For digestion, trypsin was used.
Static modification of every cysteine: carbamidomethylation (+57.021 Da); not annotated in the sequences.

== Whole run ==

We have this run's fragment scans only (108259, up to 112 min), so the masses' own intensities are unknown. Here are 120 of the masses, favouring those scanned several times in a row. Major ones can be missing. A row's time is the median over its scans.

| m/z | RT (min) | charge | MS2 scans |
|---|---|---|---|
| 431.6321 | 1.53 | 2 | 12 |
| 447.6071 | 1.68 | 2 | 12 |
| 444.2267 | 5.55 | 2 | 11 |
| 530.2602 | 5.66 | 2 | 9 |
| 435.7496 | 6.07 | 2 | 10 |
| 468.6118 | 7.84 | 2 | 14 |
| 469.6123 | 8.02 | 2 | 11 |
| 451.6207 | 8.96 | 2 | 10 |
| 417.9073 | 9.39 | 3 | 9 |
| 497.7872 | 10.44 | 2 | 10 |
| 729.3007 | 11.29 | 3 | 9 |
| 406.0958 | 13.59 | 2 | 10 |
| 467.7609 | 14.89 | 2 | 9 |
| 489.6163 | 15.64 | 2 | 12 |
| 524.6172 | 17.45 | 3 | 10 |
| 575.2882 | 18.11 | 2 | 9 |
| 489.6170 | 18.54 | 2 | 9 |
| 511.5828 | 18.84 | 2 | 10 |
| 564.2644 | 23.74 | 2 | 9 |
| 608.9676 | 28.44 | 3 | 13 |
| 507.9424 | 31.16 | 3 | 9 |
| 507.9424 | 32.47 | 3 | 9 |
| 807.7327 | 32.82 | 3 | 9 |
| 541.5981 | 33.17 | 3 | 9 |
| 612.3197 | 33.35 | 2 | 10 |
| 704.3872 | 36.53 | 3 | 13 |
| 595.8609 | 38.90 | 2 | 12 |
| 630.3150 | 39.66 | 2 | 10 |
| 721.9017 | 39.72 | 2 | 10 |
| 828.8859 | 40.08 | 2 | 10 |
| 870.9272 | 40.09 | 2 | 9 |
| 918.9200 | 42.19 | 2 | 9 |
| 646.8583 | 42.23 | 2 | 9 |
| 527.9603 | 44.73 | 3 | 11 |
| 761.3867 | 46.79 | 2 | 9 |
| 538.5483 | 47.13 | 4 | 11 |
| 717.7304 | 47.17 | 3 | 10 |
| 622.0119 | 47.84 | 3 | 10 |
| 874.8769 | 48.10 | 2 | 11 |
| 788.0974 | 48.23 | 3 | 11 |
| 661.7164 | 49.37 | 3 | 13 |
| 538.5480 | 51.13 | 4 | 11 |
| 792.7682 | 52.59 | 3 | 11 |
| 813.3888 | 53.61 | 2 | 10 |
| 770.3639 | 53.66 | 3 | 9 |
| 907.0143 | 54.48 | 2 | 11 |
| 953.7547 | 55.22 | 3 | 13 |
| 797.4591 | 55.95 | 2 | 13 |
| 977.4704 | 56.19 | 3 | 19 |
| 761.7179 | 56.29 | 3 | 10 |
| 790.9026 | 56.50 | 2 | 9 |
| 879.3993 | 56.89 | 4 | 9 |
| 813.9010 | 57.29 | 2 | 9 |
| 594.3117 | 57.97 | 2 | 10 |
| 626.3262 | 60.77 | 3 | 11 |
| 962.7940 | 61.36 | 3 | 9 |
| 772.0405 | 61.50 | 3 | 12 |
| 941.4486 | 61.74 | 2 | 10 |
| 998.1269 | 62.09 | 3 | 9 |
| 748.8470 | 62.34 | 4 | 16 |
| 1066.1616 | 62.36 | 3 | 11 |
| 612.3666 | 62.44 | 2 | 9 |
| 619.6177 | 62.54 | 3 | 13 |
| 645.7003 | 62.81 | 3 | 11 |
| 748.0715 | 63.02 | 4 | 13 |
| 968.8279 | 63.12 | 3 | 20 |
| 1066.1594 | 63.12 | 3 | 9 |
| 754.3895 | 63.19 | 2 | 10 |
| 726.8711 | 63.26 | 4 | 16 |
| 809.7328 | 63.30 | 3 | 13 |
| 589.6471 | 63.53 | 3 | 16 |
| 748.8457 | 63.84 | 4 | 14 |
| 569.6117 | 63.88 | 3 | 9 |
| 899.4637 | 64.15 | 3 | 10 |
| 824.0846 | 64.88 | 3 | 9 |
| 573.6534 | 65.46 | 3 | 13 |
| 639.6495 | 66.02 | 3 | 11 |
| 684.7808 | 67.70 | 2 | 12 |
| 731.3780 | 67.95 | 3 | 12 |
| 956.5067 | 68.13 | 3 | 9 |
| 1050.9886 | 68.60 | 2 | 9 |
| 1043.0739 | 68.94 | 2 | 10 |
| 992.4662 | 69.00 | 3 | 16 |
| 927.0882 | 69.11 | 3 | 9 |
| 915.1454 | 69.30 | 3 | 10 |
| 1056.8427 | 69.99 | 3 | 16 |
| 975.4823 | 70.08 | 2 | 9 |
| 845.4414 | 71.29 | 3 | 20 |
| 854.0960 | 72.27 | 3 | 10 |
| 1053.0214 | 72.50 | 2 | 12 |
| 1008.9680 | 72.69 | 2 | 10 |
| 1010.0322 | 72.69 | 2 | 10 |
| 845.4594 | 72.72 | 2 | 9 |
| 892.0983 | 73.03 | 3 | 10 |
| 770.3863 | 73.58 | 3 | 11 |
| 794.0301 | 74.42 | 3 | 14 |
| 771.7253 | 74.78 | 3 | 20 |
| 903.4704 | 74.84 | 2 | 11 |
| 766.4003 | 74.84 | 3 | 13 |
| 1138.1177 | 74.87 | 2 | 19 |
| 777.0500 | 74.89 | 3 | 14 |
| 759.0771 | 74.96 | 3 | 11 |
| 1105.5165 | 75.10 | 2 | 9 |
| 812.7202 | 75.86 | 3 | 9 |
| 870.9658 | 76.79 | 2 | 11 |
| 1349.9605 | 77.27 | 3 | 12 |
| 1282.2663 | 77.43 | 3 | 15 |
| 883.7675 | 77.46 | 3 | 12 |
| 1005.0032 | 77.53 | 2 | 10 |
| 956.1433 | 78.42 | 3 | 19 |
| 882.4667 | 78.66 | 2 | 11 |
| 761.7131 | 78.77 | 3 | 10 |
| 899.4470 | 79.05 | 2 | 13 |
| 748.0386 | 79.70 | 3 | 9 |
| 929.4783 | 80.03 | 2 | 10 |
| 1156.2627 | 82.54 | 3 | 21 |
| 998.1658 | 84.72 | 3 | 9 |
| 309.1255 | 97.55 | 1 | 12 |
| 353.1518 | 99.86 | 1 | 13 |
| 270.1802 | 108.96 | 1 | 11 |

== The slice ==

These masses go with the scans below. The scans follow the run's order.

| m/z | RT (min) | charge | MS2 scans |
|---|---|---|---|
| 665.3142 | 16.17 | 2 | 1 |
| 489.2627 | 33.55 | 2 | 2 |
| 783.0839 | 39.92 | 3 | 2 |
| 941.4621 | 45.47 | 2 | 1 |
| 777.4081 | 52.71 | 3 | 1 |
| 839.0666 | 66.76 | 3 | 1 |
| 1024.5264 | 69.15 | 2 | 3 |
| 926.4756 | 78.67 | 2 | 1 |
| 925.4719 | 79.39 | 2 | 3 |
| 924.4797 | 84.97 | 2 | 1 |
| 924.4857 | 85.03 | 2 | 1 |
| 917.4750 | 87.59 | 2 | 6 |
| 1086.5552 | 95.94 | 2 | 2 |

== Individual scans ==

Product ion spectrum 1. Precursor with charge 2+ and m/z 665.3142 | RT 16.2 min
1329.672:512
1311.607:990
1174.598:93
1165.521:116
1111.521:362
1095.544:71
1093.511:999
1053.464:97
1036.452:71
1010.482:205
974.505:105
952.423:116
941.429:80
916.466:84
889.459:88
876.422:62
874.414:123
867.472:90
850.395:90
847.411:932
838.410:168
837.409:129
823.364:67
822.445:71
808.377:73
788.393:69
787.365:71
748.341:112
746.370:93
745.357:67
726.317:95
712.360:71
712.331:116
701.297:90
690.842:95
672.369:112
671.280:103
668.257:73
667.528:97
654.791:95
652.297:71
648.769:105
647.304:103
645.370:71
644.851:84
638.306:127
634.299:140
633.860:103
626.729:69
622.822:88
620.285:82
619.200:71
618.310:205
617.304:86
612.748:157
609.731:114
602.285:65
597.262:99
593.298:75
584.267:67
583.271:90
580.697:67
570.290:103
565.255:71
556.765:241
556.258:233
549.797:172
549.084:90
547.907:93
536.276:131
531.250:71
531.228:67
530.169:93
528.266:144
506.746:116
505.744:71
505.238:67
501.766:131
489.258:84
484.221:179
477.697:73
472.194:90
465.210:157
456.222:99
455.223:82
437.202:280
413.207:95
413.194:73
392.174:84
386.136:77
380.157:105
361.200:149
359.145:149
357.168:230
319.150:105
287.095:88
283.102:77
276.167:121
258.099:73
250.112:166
Best match: FATYTQEQVDK (confidence 99%)
Peak annotations: 1093.511 -> y9-H2O; 847.411 -> y7; 1111.521 -> y9; 437.202 -> int. ATYT; 556.258 -> y9++; 618.310 -> y5; 1010.482 -> y8; 465.210 -> b4-H2O; 712.331 -> b6; 952.423 -> b8-NH3; 1165.521 -> b10-H2O; 746.370 -> y6; 583.271 -> y10-NH3++; 489.258 -> y4; 505.744 -> y8++; 584.267 -> b5; 823.364 -> b7-H2O

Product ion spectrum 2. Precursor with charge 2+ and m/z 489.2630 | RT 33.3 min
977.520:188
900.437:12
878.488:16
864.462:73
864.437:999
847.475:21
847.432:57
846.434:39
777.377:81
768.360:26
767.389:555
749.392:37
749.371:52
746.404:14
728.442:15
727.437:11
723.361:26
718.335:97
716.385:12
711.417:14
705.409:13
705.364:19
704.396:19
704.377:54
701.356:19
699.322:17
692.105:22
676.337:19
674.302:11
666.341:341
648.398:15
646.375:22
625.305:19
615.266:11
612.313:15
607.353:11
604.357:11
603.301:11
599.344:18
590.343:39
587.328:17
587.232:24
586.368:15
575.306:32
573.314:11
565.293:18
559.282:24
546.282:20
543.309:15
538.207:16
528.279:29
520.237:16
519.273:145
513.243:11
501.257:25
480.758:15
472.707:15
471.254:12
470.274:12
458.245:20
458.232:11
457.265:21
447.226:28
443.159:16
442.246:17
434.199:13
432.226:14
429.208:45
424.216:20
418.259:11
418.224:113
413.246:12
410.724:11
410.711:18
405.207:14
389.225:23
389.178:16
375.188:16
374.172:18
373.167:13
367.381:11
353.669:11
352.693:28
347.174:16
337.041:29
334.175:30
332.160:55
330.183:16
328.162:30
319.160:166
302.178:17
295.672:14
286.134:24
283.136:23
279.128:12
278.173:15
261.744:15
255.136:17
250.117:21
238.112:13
Best match: LPTFTVGDK (confidence 98%)
Peak annotations: 864.437 -> y8; 767.389 -> y7; 666.341 -> y6; 977.520 -> parent; 319.160 -> y3; 519.273 -> y5; 418.224 -> y4; 749.371 -> y7-H2O; 846.434 -> y8-H2O; 501.257 -> y5-H2O; 424.216 -> y8-NH3++; 375.188 -> y7-H2O++; 480.758 -> parent-NH3++; 405.207 -> int. FTVG; 373.167 -> int. TVGD; 716.385 -> b7

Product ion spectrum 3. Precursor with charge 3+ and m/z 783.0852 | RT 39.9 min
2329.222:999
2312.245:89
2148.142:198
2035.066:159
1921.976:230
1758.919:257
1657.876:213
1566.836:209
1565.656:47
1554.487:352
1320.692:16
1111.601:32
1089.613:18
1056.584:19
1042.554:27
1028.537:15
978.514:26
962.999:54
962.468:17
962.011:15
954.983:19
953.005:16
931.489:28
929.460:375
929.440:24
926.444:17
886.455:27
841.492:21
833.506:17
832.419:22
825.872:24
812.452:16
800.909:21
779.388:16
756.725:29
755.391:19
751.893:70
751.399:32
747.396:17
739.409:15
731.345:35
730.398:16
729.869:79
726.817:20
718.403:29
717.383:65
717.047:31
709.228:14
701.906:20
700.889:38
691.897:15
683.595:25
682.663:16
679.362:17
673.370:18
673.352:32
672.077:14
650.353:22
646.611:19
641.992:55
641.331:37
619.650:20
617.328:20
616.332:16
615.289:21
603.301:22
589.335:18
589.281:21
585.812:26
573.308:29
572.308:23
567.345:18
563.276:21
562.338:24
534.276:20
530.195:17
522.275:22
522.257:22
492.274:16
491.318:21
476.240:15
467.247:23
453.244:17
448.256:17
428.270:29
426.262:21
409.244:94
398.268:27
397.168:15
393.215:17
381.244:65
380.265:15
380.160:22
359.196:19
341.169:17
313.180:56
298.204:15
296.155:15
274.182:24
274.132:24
Best match: QALIYTGVTTEKLPDGKEEVR (confidence 99%)
Peak annotations: 929.460 -> y8; 1758.919 -> y16; 1921.976 -> y17; 1657.876 -> y15; 2148.142 -> y19; 2035.066 -> y18; 409.244 -> b4-NH3; 717.383 -> y6; 700.889 -> b13-H2O++; 641.331 -> y11-H2O++; 751.399 -> y13++; 673.352 -> b6-NH3; 1042.554 -> y9; 274.182 -> y2; 572.308 -> b5-NH3; 650.353 -> y11++; 832.419 -> y7; 359.196 -> y6++; 589.335 -> b5; 747.396 -> b7; 1028.537 -> b19-H2O++; 296.155 -> b3-NH3

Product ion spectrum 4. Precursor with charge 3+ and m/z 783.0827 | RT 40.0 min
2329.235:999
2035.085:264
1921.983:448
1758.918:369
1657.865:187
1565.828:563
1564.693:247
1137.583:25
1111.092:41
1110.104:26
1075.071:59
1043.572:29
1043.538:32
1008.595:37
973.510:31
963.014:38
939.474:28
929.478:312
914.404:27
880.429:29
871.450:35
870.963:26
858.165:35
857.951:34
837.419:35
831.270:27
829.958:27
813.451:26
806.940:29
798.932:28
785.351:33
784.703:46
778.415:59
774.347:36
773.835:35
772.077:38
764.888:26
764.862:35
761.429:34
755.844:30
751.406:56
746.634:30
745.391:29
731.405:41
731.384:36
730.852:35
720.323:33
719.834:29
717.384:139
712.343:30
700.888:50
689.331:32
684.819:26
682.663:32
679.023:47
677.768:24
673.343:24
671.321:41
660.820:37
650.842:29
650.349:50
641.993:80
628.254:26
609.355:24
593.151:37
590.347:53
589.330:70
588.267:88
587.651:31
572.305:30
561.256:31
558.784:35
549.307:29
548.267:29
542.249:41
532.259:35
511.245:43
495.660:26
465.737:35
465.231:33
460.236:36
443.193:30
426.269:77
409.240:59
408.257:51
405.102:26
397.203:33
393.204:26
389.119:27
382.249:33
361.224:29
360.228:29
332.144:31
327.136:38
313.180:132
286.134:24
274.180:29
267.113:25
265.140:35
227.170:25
Same precursor as scan 3 and at about the same time. Recurring here: scan 3's y6, y8, y11++, y13++, y15, y16, y17 and y18.
Best match: QALIYTGVTTEKLPDGKEEVR (confidence 90%)
Peak annotations: 1921.983 -> y17; 1758.918 -> y16; 929.478 -> y8; 2035.085 -> y18; 1657.865 -> y15; 717.384 -> y6; 426.269 -> b4; 589.330 -> b5; 409.240 -> b4-NH3; 751.406 -> y13++; 408.257 -> b4-H2O; 650.349 -> y11++; 700.888 -> b13-H2O++; 679.023 -> y18+++; 460.236 -> int. TTEK; 465.737 -> y8++ 13C; 871.450 -> y16-NH3++; 465.231 -> y8++; 332.144 -> int. TTE; 572.305 -> b5-NH3; 806.940 -> b15-H2O++; 1110.104 -> y20++; 870.963 -> y16-H2O++; 673.343 -> b6-NH3

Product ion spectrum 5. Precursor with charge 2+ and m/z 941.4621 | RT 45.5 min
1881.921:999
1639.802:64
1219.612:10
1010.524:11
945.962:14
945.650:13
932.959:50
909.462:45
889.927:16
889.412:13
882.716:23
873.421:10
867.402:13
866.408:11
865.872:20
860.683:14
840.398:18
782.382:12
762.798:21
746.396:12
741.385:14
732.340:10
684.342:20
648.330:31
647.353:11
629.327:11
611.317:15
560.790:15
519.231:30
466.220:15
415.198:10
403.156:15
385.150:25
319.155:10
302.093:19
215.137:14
Best match: EICLLDQTYVKAEDGK (confidence 90%)
Peak annotations: 1639.802 -> y14; 932.959 -> parent-NH3++; 909.462 -> y8; 519.231 -> y5; 385.150 -> b3-H2O; 403.156 -> b3; 611.317 -> b5-H2O; 560.790 -> y10-H2O++; 215.137 -> a2; 746.396 -> y7; 782.382 -> b13++; 629.327 -> b5; 1010.524 -> y9; 319.155 -> y3

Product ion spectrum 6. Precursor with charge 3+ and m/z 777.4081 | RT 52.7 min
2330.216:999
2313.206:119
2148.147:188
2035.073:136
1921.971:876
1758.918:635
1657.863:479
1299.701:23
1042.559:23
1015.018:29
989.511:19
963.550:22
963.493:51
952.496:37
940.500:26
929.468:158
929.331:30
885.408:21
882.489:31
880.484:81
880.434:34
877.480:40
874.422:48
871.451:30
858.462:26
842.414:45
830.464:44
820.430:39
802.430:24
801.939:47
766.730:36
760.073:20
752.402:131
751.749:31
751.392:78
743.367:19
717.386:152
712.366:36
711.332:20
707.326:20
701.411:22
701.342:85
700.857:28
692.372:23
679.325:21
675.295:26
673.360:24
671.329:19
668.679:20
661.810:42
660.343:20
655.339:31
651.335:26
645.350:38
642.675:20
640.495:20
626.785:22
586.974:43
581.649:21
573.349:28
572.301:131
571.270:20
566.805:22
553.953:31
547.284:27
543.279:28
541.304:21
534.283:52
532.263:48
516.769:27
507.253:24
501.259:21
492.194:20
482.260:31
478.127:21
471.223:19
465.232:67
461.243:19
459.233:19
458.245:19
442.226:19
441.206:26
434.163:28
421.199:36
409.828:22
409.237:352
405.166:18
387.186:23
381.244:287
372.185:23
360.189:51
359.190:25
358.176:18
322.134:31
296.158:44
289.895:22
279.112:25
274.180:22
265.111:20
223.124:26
Against scan 4, this peptide measures about 17.02 Da lighter. The peaks in common include that scan's y6, y8, y8++, y13++, y15, y16, y17 and y18. Moved by the same mass: scan 4's b4 to 409.237, b5 to 572.301.
Best match: (pyro)-QALIYTGVTTEKLPDGKEEVR (confidence 99%)
Peak annotations: 2330.216 -> parent; 1921.971 -> y17; 1758.918 -> y16; 1657.863 -> y15; 409.237 -> b4; 381.244 -> a4; 2148.147 -> y19; 929.468 -> y8; 717.386 -> y6; 2035.073 -> y18; 572.301 -> b5; 751.392 -> y13++; 465.232 -> y8++; 532.263 -> y4; 296.158 -> b3; 820.430 -> y15-H2O++; 952.496 -> y17-H2O++; 712.366 -> b7-H2O; 655.339 -> b6-H2O; 871.451 -> y16-NH3++; 700.857 -> y12++; 359.190 -> y6++; 673.360 -> b6; 387.186 -> int. KEE; 692.372 -> b13-H2O++; 1299.701 -> y11; 1042.559 -> y9

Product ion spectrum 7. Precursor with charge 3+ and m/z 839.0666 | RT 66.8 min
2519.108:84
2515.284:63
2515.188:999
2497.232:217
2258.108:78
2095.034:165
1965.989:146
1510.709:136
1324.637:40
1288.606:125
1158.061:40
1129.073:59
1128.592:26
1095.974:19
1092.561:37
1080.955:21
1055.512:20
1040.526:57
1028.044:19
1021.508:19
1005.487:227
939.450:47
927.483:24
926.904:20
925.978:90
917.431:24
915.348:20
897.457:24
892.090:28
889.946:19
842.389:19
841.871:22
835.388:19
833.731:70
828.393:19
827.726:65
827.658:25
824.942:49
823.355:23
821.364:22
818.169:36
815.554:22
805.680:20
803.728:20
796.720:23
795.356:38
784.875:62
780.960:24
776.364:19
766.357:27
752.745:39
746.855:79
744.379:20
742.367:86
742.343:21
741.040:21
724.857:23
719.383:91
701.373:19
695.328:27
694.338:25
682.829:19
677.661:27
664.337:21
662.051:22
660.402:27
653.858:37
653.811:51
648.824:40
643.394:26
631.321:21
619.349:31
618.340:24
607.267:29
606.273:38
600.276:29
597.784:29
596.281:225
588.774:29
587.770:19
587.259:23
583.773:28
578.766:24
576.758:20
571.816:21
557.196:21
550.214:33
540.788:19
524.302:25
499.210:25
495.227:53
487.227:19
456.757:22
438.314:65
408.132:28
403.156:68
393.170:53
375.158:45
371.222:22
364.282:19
Best match: EAGYEDGFKLTLWGDNTTQEIK (confidence 99%)
Peak annotations: 2515.188 -> parent; 1005.487 -> y9; 596.281 -> y10++; 2095.034 -> y18; 1965.989 -> y17; 1510.709 -> b13; 719.383 -> y6; 925.978 -> y16++; 746.855 -> b13-H2O++; 2258.108 -> y19; 403.156 -> b4-H2O; 653.811 -> b12-H2O++; 1158.061 -> y20++; 1324.637 -> b12; 606.273 -> b11++; 550.214 -> b5; 694.338 -> y12-H2O++; 499.210 -> b9++; 618.340 -> y5; 897.457 -> y15++; 371.222 -> y3-H2O; 841.871 -> b15++; 587.770 -> y10-NH3++; 701.373 -> y6-H2O

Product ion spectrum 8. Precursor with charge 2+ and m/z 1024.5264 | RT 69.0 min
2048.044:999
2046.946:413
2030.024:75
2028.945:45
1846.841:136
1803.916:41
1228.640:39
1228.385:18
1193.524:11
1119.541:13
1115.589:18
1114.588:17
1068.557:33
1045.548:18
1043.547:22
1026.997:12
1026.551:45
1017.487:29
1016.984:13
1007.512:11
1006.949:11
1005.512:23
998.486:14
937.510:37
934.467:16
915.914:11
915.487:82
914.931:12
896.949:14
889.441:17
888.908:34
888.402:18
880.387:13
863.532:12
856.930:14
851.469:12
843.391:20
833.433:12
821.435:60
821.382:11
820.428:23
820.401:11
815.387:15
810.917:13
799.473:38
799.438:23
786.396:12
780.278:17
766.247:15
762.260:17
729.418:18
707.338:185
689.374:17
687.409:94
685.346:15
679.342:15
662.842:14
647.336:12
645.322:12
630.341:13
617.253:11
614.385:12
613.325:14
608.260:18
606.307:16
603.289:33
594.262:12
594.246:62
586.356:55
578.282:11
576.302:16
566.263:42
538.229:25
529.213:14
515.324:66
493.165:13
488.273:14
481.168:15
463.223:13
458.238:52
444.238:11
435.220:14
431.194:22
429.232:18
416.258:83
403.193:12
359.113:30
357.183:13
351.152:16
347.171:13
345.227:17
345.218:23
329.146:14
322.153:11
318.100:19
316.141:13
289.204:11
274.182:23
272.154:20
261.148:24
Best match: LM(ox)GEFLINAQGEDVVAGVR(me) (confidence 85%)
Peak annotations: 2048.044 -> parent; 707.338 -> b6; 416.258 -> y4; 915.487 -> y9; 515.324 -> y5; 566.263 -> a5; 1228.640 -> y12; 820.428 -> b7; 1005.512 -> b9; 1043.547 -> y10; 1115.589 -> y11 13C; 729.418 -> y7; 345.227 -> y3; 1114.588 -> y11; 606.307 -> y12-NH3++; 934.467 -> b8; 662.842 -> y13-NH3++; 594.262 -> b5

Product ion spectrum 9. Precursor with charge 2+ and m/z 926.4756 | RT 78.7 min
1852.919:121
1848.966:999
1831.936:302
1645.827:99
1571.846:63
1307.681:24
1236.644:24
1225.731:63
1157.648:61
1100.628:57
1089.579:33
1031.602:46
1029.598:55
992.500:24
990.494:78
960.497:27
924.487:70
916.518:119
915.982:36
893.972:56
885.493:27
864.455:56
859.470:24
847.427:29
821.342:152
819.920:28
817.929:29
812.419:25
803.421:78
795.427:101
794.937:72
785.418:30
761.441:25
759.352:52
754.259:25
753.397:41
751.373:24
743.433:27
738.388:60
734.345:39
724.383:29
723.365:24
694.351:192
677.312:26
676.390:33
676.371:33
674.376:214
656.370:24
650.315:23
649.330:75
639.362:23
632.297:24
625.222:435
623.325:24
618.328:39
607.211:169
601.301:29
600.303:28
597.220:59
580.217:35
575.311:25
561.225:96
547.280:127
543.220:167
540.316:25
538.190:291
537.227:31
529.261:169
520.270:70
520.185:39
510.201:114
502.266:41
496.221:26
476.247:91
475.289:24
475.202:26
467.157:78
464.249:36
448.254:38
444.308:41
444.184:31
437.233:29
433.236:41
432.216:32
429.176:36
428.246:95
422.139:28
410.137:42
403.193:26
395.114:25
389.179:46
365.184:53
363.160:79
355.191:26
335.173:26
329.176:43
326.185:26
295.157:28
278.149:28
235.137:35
Best match: GFM(ox)DASPVLLEPIVSMK via the M+2 peak (confidence 99%)
Peak annotations: 625.222 -> b6; 538.190 -> b5; 674.376 -> y6; 607.211 -> b6-H2O; 821.342 -> b8; 916.518 -> y8; 1645.827 -> y15; 561.225 -> b6-CH4SO; 467.157 -> b4; 803.421 -> y7; 1225.731 -> y11; 1029.598 -> y9; 365.184 -> y3; 410.137 -> int. FM(ox)D; 520.185 -> b5-H2O; 464.249 -> y4; 785.418 -> y7-H2O; 278.149 -> y2; 656.370 -> y6-H2O

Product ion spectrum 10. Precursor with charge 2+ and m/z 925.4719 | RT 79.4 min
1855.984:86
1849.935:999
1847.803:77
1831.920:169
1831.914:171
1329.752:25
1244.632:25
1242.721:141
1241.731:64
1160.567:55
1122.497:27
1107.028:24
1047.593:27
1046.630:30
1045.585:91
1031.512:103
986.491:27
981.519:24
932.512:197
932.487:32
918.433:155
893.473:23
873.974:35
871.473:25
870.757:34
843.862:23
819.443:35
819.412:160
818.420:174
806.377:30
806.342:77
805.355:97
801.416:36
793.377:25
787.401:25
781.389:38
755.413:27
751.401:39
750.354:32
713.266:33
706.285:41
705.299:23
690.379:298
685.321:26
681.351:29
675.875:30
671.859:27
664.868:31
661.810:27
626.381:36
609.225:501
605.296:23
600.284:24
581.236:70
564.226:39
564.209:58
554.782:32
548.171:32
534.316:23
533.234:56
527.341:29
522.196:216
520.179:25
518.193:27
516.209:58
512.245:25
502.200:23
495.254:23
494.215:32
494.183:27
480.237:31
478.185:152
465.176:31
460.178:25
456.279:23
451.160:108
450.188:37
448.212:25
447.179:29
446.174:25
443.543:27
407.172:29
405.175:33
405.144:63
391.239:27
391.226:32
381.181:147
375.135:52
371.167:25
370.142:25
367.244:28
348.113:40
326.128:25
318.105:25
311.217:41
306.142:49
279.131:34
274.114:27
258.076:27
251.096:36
Best match: GFMDASPVLLEPIVSM(ox)K (confidence 99%)
Peak annotations: 1849.935 -> parent; 609.225 -> b6; 690.379 -> y6; 522.196 -> b5; 932.512 -> y8; 918.433 -> b9; 381.181 -> y3; 451.160 -> b4; 1031.512 -> b10; 805.355 -> b8; 1045.585 -> y9; 581.236 -> a6; 1241.731 -> y11; 405.144 -> int. MDAS; 1160.567 -> b11; 706.285 -> b7; 801.416 -> y7-H2O; 626.381 -> y6-CH4SO; 819.443 -> y7; 465.176 -> int. FMDA; 480.237 -> y4; 664.868 -> y12++; 893.473 -> parent-CH4SO++

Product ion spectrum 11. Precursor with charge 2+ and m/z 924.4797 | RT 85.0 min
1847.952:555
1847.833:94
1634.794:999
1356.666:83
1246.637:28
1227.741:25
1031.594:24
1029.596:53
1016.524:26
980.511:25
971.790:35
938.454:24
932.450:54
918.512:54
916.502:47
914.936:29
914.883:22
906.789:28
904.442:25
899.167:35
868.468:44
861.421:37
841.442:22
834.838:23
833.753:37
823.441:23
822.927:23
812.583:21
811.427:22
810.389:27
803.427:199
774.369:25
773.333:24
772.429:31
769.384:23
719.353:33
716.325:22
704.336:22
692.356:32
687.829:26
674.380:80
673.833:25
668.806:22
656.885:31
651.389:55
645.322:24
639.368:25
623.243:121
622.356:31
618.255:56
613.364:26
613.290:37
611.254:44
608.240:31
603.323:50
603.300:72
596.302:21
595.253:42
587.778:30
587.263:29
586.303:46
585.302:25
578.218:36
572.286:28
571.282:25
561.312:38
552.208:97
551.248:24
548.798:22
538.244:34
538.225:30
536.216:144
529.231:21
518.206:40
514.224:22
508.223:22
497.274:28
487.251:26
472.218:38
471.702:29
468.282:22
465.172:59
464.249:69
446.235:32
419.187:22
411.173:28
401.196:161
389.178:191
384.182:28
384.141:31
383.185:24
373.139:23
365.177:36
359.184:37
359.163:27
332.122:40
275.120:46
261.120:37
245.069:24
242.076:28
Best match: not identified

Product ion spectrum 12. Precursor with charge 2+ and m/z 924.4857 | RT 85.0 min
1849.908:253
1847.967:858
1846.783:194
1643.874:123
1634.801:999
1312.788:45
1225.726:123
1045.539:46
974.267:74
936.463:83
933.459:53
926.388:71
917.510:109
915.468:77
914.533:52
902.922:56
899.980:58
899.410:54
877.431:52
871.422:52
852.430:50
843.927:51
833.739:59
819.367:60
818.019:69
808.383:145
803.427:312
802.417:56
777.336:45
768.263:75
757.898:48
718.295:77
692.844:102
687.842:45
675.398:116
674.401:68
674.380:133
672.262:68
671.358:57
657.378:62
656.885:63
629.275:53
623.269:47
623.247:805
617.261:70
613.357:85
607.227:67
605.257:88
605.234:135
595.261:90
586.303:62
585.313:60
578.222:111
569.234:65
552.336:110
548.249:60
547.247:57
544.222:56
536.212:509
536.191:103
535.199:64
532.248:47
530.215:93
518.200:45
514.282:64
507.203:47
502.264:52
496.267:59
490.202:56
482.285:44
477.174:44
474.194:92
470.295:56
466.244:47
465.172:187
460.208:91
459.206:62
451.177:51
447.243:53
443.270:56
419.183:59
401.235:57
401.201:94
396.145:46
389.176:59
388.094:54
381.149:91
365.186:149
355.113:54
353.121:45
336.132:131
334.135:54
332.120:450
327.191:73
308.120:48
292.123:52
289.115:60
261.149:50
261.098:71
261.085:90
Best match: no reliable match

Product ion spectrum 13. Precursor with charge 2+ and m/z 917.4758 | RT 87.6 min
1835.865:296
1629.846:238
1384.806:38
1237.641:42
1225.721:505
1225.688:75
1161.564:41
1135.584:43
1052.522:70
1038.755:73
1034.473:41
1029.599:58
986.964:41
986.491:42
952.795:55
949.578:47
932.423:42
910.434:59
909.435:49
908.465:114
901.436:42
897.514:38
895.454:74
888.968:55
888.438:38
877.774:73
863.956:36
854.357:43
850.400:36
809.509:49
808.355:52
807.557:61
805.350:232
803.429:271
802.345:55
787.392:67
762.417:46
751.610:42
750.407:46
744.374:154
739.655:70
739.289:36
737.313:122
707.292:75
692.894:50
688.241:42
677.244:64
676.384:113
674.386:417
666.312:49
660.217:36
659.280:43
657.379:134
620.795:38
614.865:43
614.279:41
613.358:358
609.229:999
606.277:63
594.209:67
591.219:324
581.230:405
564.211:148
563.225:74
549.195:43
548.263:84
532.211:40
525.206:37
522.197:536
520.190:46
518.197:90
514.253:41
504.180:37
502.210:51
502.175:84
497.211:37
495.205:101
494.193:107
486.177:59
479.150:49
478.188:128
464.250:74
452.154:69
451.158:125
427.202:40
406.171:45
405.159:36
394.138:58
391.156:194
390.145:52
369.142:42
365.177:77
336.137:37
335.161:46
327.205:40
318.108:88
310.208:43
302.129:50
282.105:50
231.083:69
Relative to scan 10, the neutral mass is about 15.99 Da lighter. The peaks in common include scan 10's b4, b5, b6 and b8. Moved by the same mass: that scan's y4 to 464.250, y6 to 674.386, y9 to 1029.599, y11 to 1225.721.
Best match: GFMDASPVLLEPIVSMK (confidence 99%)
Peak annotations: 609.229 -> b6; 522.197 -> b5; 1225.721 -> y11; 674.386 -> y6; 613.358 -> y11++; 591.219 -> b6-H2O; 803.429 -> y7; 1629.846 -> y15; 805.350 -> b8; 451.158 -> b4; 908.465 -> parent-H2O++; 318.108 -> int. MDA; 365.177 -> y3; 464.250 -> y4; 394.138 -> int. FMD; 1029.599 -> y9; 888.968 -> y16++; 310.208 -> int. PVL; 336.137 -> b3; 504.180 -> b5-H2O

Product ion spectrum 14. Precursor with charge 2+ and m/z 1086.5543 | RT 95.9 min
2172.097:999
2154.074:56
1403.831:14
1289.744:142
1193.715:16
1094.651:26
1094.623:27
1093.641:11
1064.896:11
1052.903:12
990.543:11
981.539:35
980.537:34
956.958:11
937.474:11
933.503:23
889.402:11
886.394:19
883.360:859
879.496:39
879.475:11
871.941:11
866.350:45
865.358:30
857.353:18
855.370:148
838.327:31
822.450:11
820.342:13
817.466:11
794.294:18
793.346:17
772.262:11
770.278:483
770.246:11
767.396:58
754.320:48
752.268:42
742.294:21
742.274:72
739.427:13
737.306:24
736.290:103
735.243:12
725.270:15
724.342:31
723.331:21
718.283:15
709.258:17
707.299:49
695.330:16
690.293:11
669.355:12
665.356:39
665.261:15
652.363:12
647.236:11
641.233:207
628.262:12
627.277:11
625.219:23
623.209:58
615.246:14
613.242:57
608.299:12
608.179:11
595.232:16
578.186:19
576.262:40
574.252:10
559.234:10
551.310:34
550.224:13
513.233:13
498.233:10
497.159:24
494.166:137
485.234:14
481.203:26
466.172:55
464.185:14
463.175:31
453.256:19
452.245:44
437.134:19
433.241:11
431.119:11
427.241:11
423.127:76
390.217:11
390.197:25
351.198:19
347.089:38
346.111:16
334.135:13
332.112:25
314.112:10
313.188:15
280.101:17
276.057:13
Best match: FCDAFEIPVLTLTNVTGFK (confidence 99%)
Peak annotations: 2172.097 -> parent; 883.360 -> b7; 770.278 -> b6; 641.233 -> b5; 1289.744 -> y12; 494.166 -> b4; 423.127 -> b3; 742.274 -> a6; 613.242 -> a5; 466.172 -> a4; 452.245 -> y4; 752.268 -> b6-H2O; 879.496 -> y8; 665.356 -> y6; 981.539 -> y9 13C; 980.537 -> y9; 551.310 -> y5; 463.175 -> int. DAFE; 865.358 -> b7-H2O; 390.197 -> int. FEI; 351.198 -> y3; 334.135 -> int. DAF; 1093.641 -> y10

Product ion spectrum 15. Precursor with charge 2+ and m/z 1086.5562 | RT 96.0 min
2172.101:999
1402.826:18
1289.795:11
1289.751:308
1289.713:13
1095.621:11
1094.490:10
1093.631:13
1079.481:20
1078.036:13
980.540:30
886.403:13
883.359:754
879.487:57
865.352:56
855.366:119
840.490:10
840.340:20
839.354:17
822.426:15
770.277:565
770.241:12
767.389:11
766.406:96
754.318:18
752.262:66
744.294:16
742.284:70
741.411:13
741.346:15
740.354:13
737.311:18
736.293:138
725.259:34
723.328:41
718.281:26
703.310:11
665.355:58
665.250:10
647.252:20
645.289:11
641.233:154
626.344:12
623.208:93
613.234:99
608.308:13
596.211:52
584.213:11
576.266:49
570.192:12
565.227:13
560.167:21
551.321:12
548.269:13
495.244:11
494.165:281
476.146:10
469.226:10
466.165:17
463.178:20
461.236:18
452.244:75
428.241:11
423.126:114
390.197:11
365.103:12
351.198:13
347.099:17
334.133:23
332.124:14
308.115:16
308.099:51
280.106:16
Same precursor as scan 14 and at about the same time. Shared peaks include scan 14's y3, y4, y5, y6, y8, y9, y10 and y12.
Best match: FCDAFEIPVLTLTNVTGFK (confidence 99%)
Peak annotations: 2172.101 -> parent; 883.359 -> b7; 770.277 -> b6; 1289.751 -> y12; 494.165 -> b4; 641.233 -> b5; 855.366 -> a7; 423.126 -> b3; 766.406 -> y7; 452.244 -> y4; 742.284 -> a6; 752.262 -> b6-H2O; 665.355 -> y6; 879.487 -> y8; 865.352 -> b7-H2O; 308.099 -> b2; 980.540 -> y9; 463.178 -> int. DAFE; 1079.481 -> b9; 461.236 -> int. AFEI; 1402.826 -> y13; 347.099 -> int. CDA; 280.106 -> a2; 351.198 -> y3; 1078.036 -> parent-NH3++; 1093.631 -> y10; 551.321 -> y5

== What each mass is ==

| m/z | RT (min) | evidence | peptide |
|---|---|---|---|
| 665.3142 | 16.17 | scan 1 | FATYTQEQVDK |
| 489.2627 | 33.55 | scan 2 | LPTFTVGDK |
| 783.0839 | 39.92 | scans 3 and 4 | QALIYTGVTTEKLPDGKEEVR |
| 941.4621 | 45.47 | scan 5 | EICLLDQTYVKAEDGK |
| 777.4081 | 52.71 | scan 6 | (pyro)-QALIYTGVTTEKLPDGKEEVR |
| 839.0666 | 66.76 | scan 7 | EAGYEDGFKLTLWGDNTTQEIK |
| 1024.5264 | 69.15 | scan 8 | LM(ox)GEFLINAQGEDVVAGVR(me) |
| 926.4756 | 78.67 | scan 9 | GFM(ox)DASPVLLEPIVSMK via the M+2 peak |
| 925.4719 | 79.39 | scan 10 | GFMDASPVLLEPIVSM(ox)K |
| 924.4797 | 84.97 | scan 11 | unassigned |
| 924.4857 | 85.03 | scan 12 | unassigned |
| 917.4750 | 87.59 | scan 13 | GFMDASPVLLEPIVSMK |
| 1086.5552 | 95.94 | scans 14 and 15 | FCDAFEIPVLTLTNVTGFK |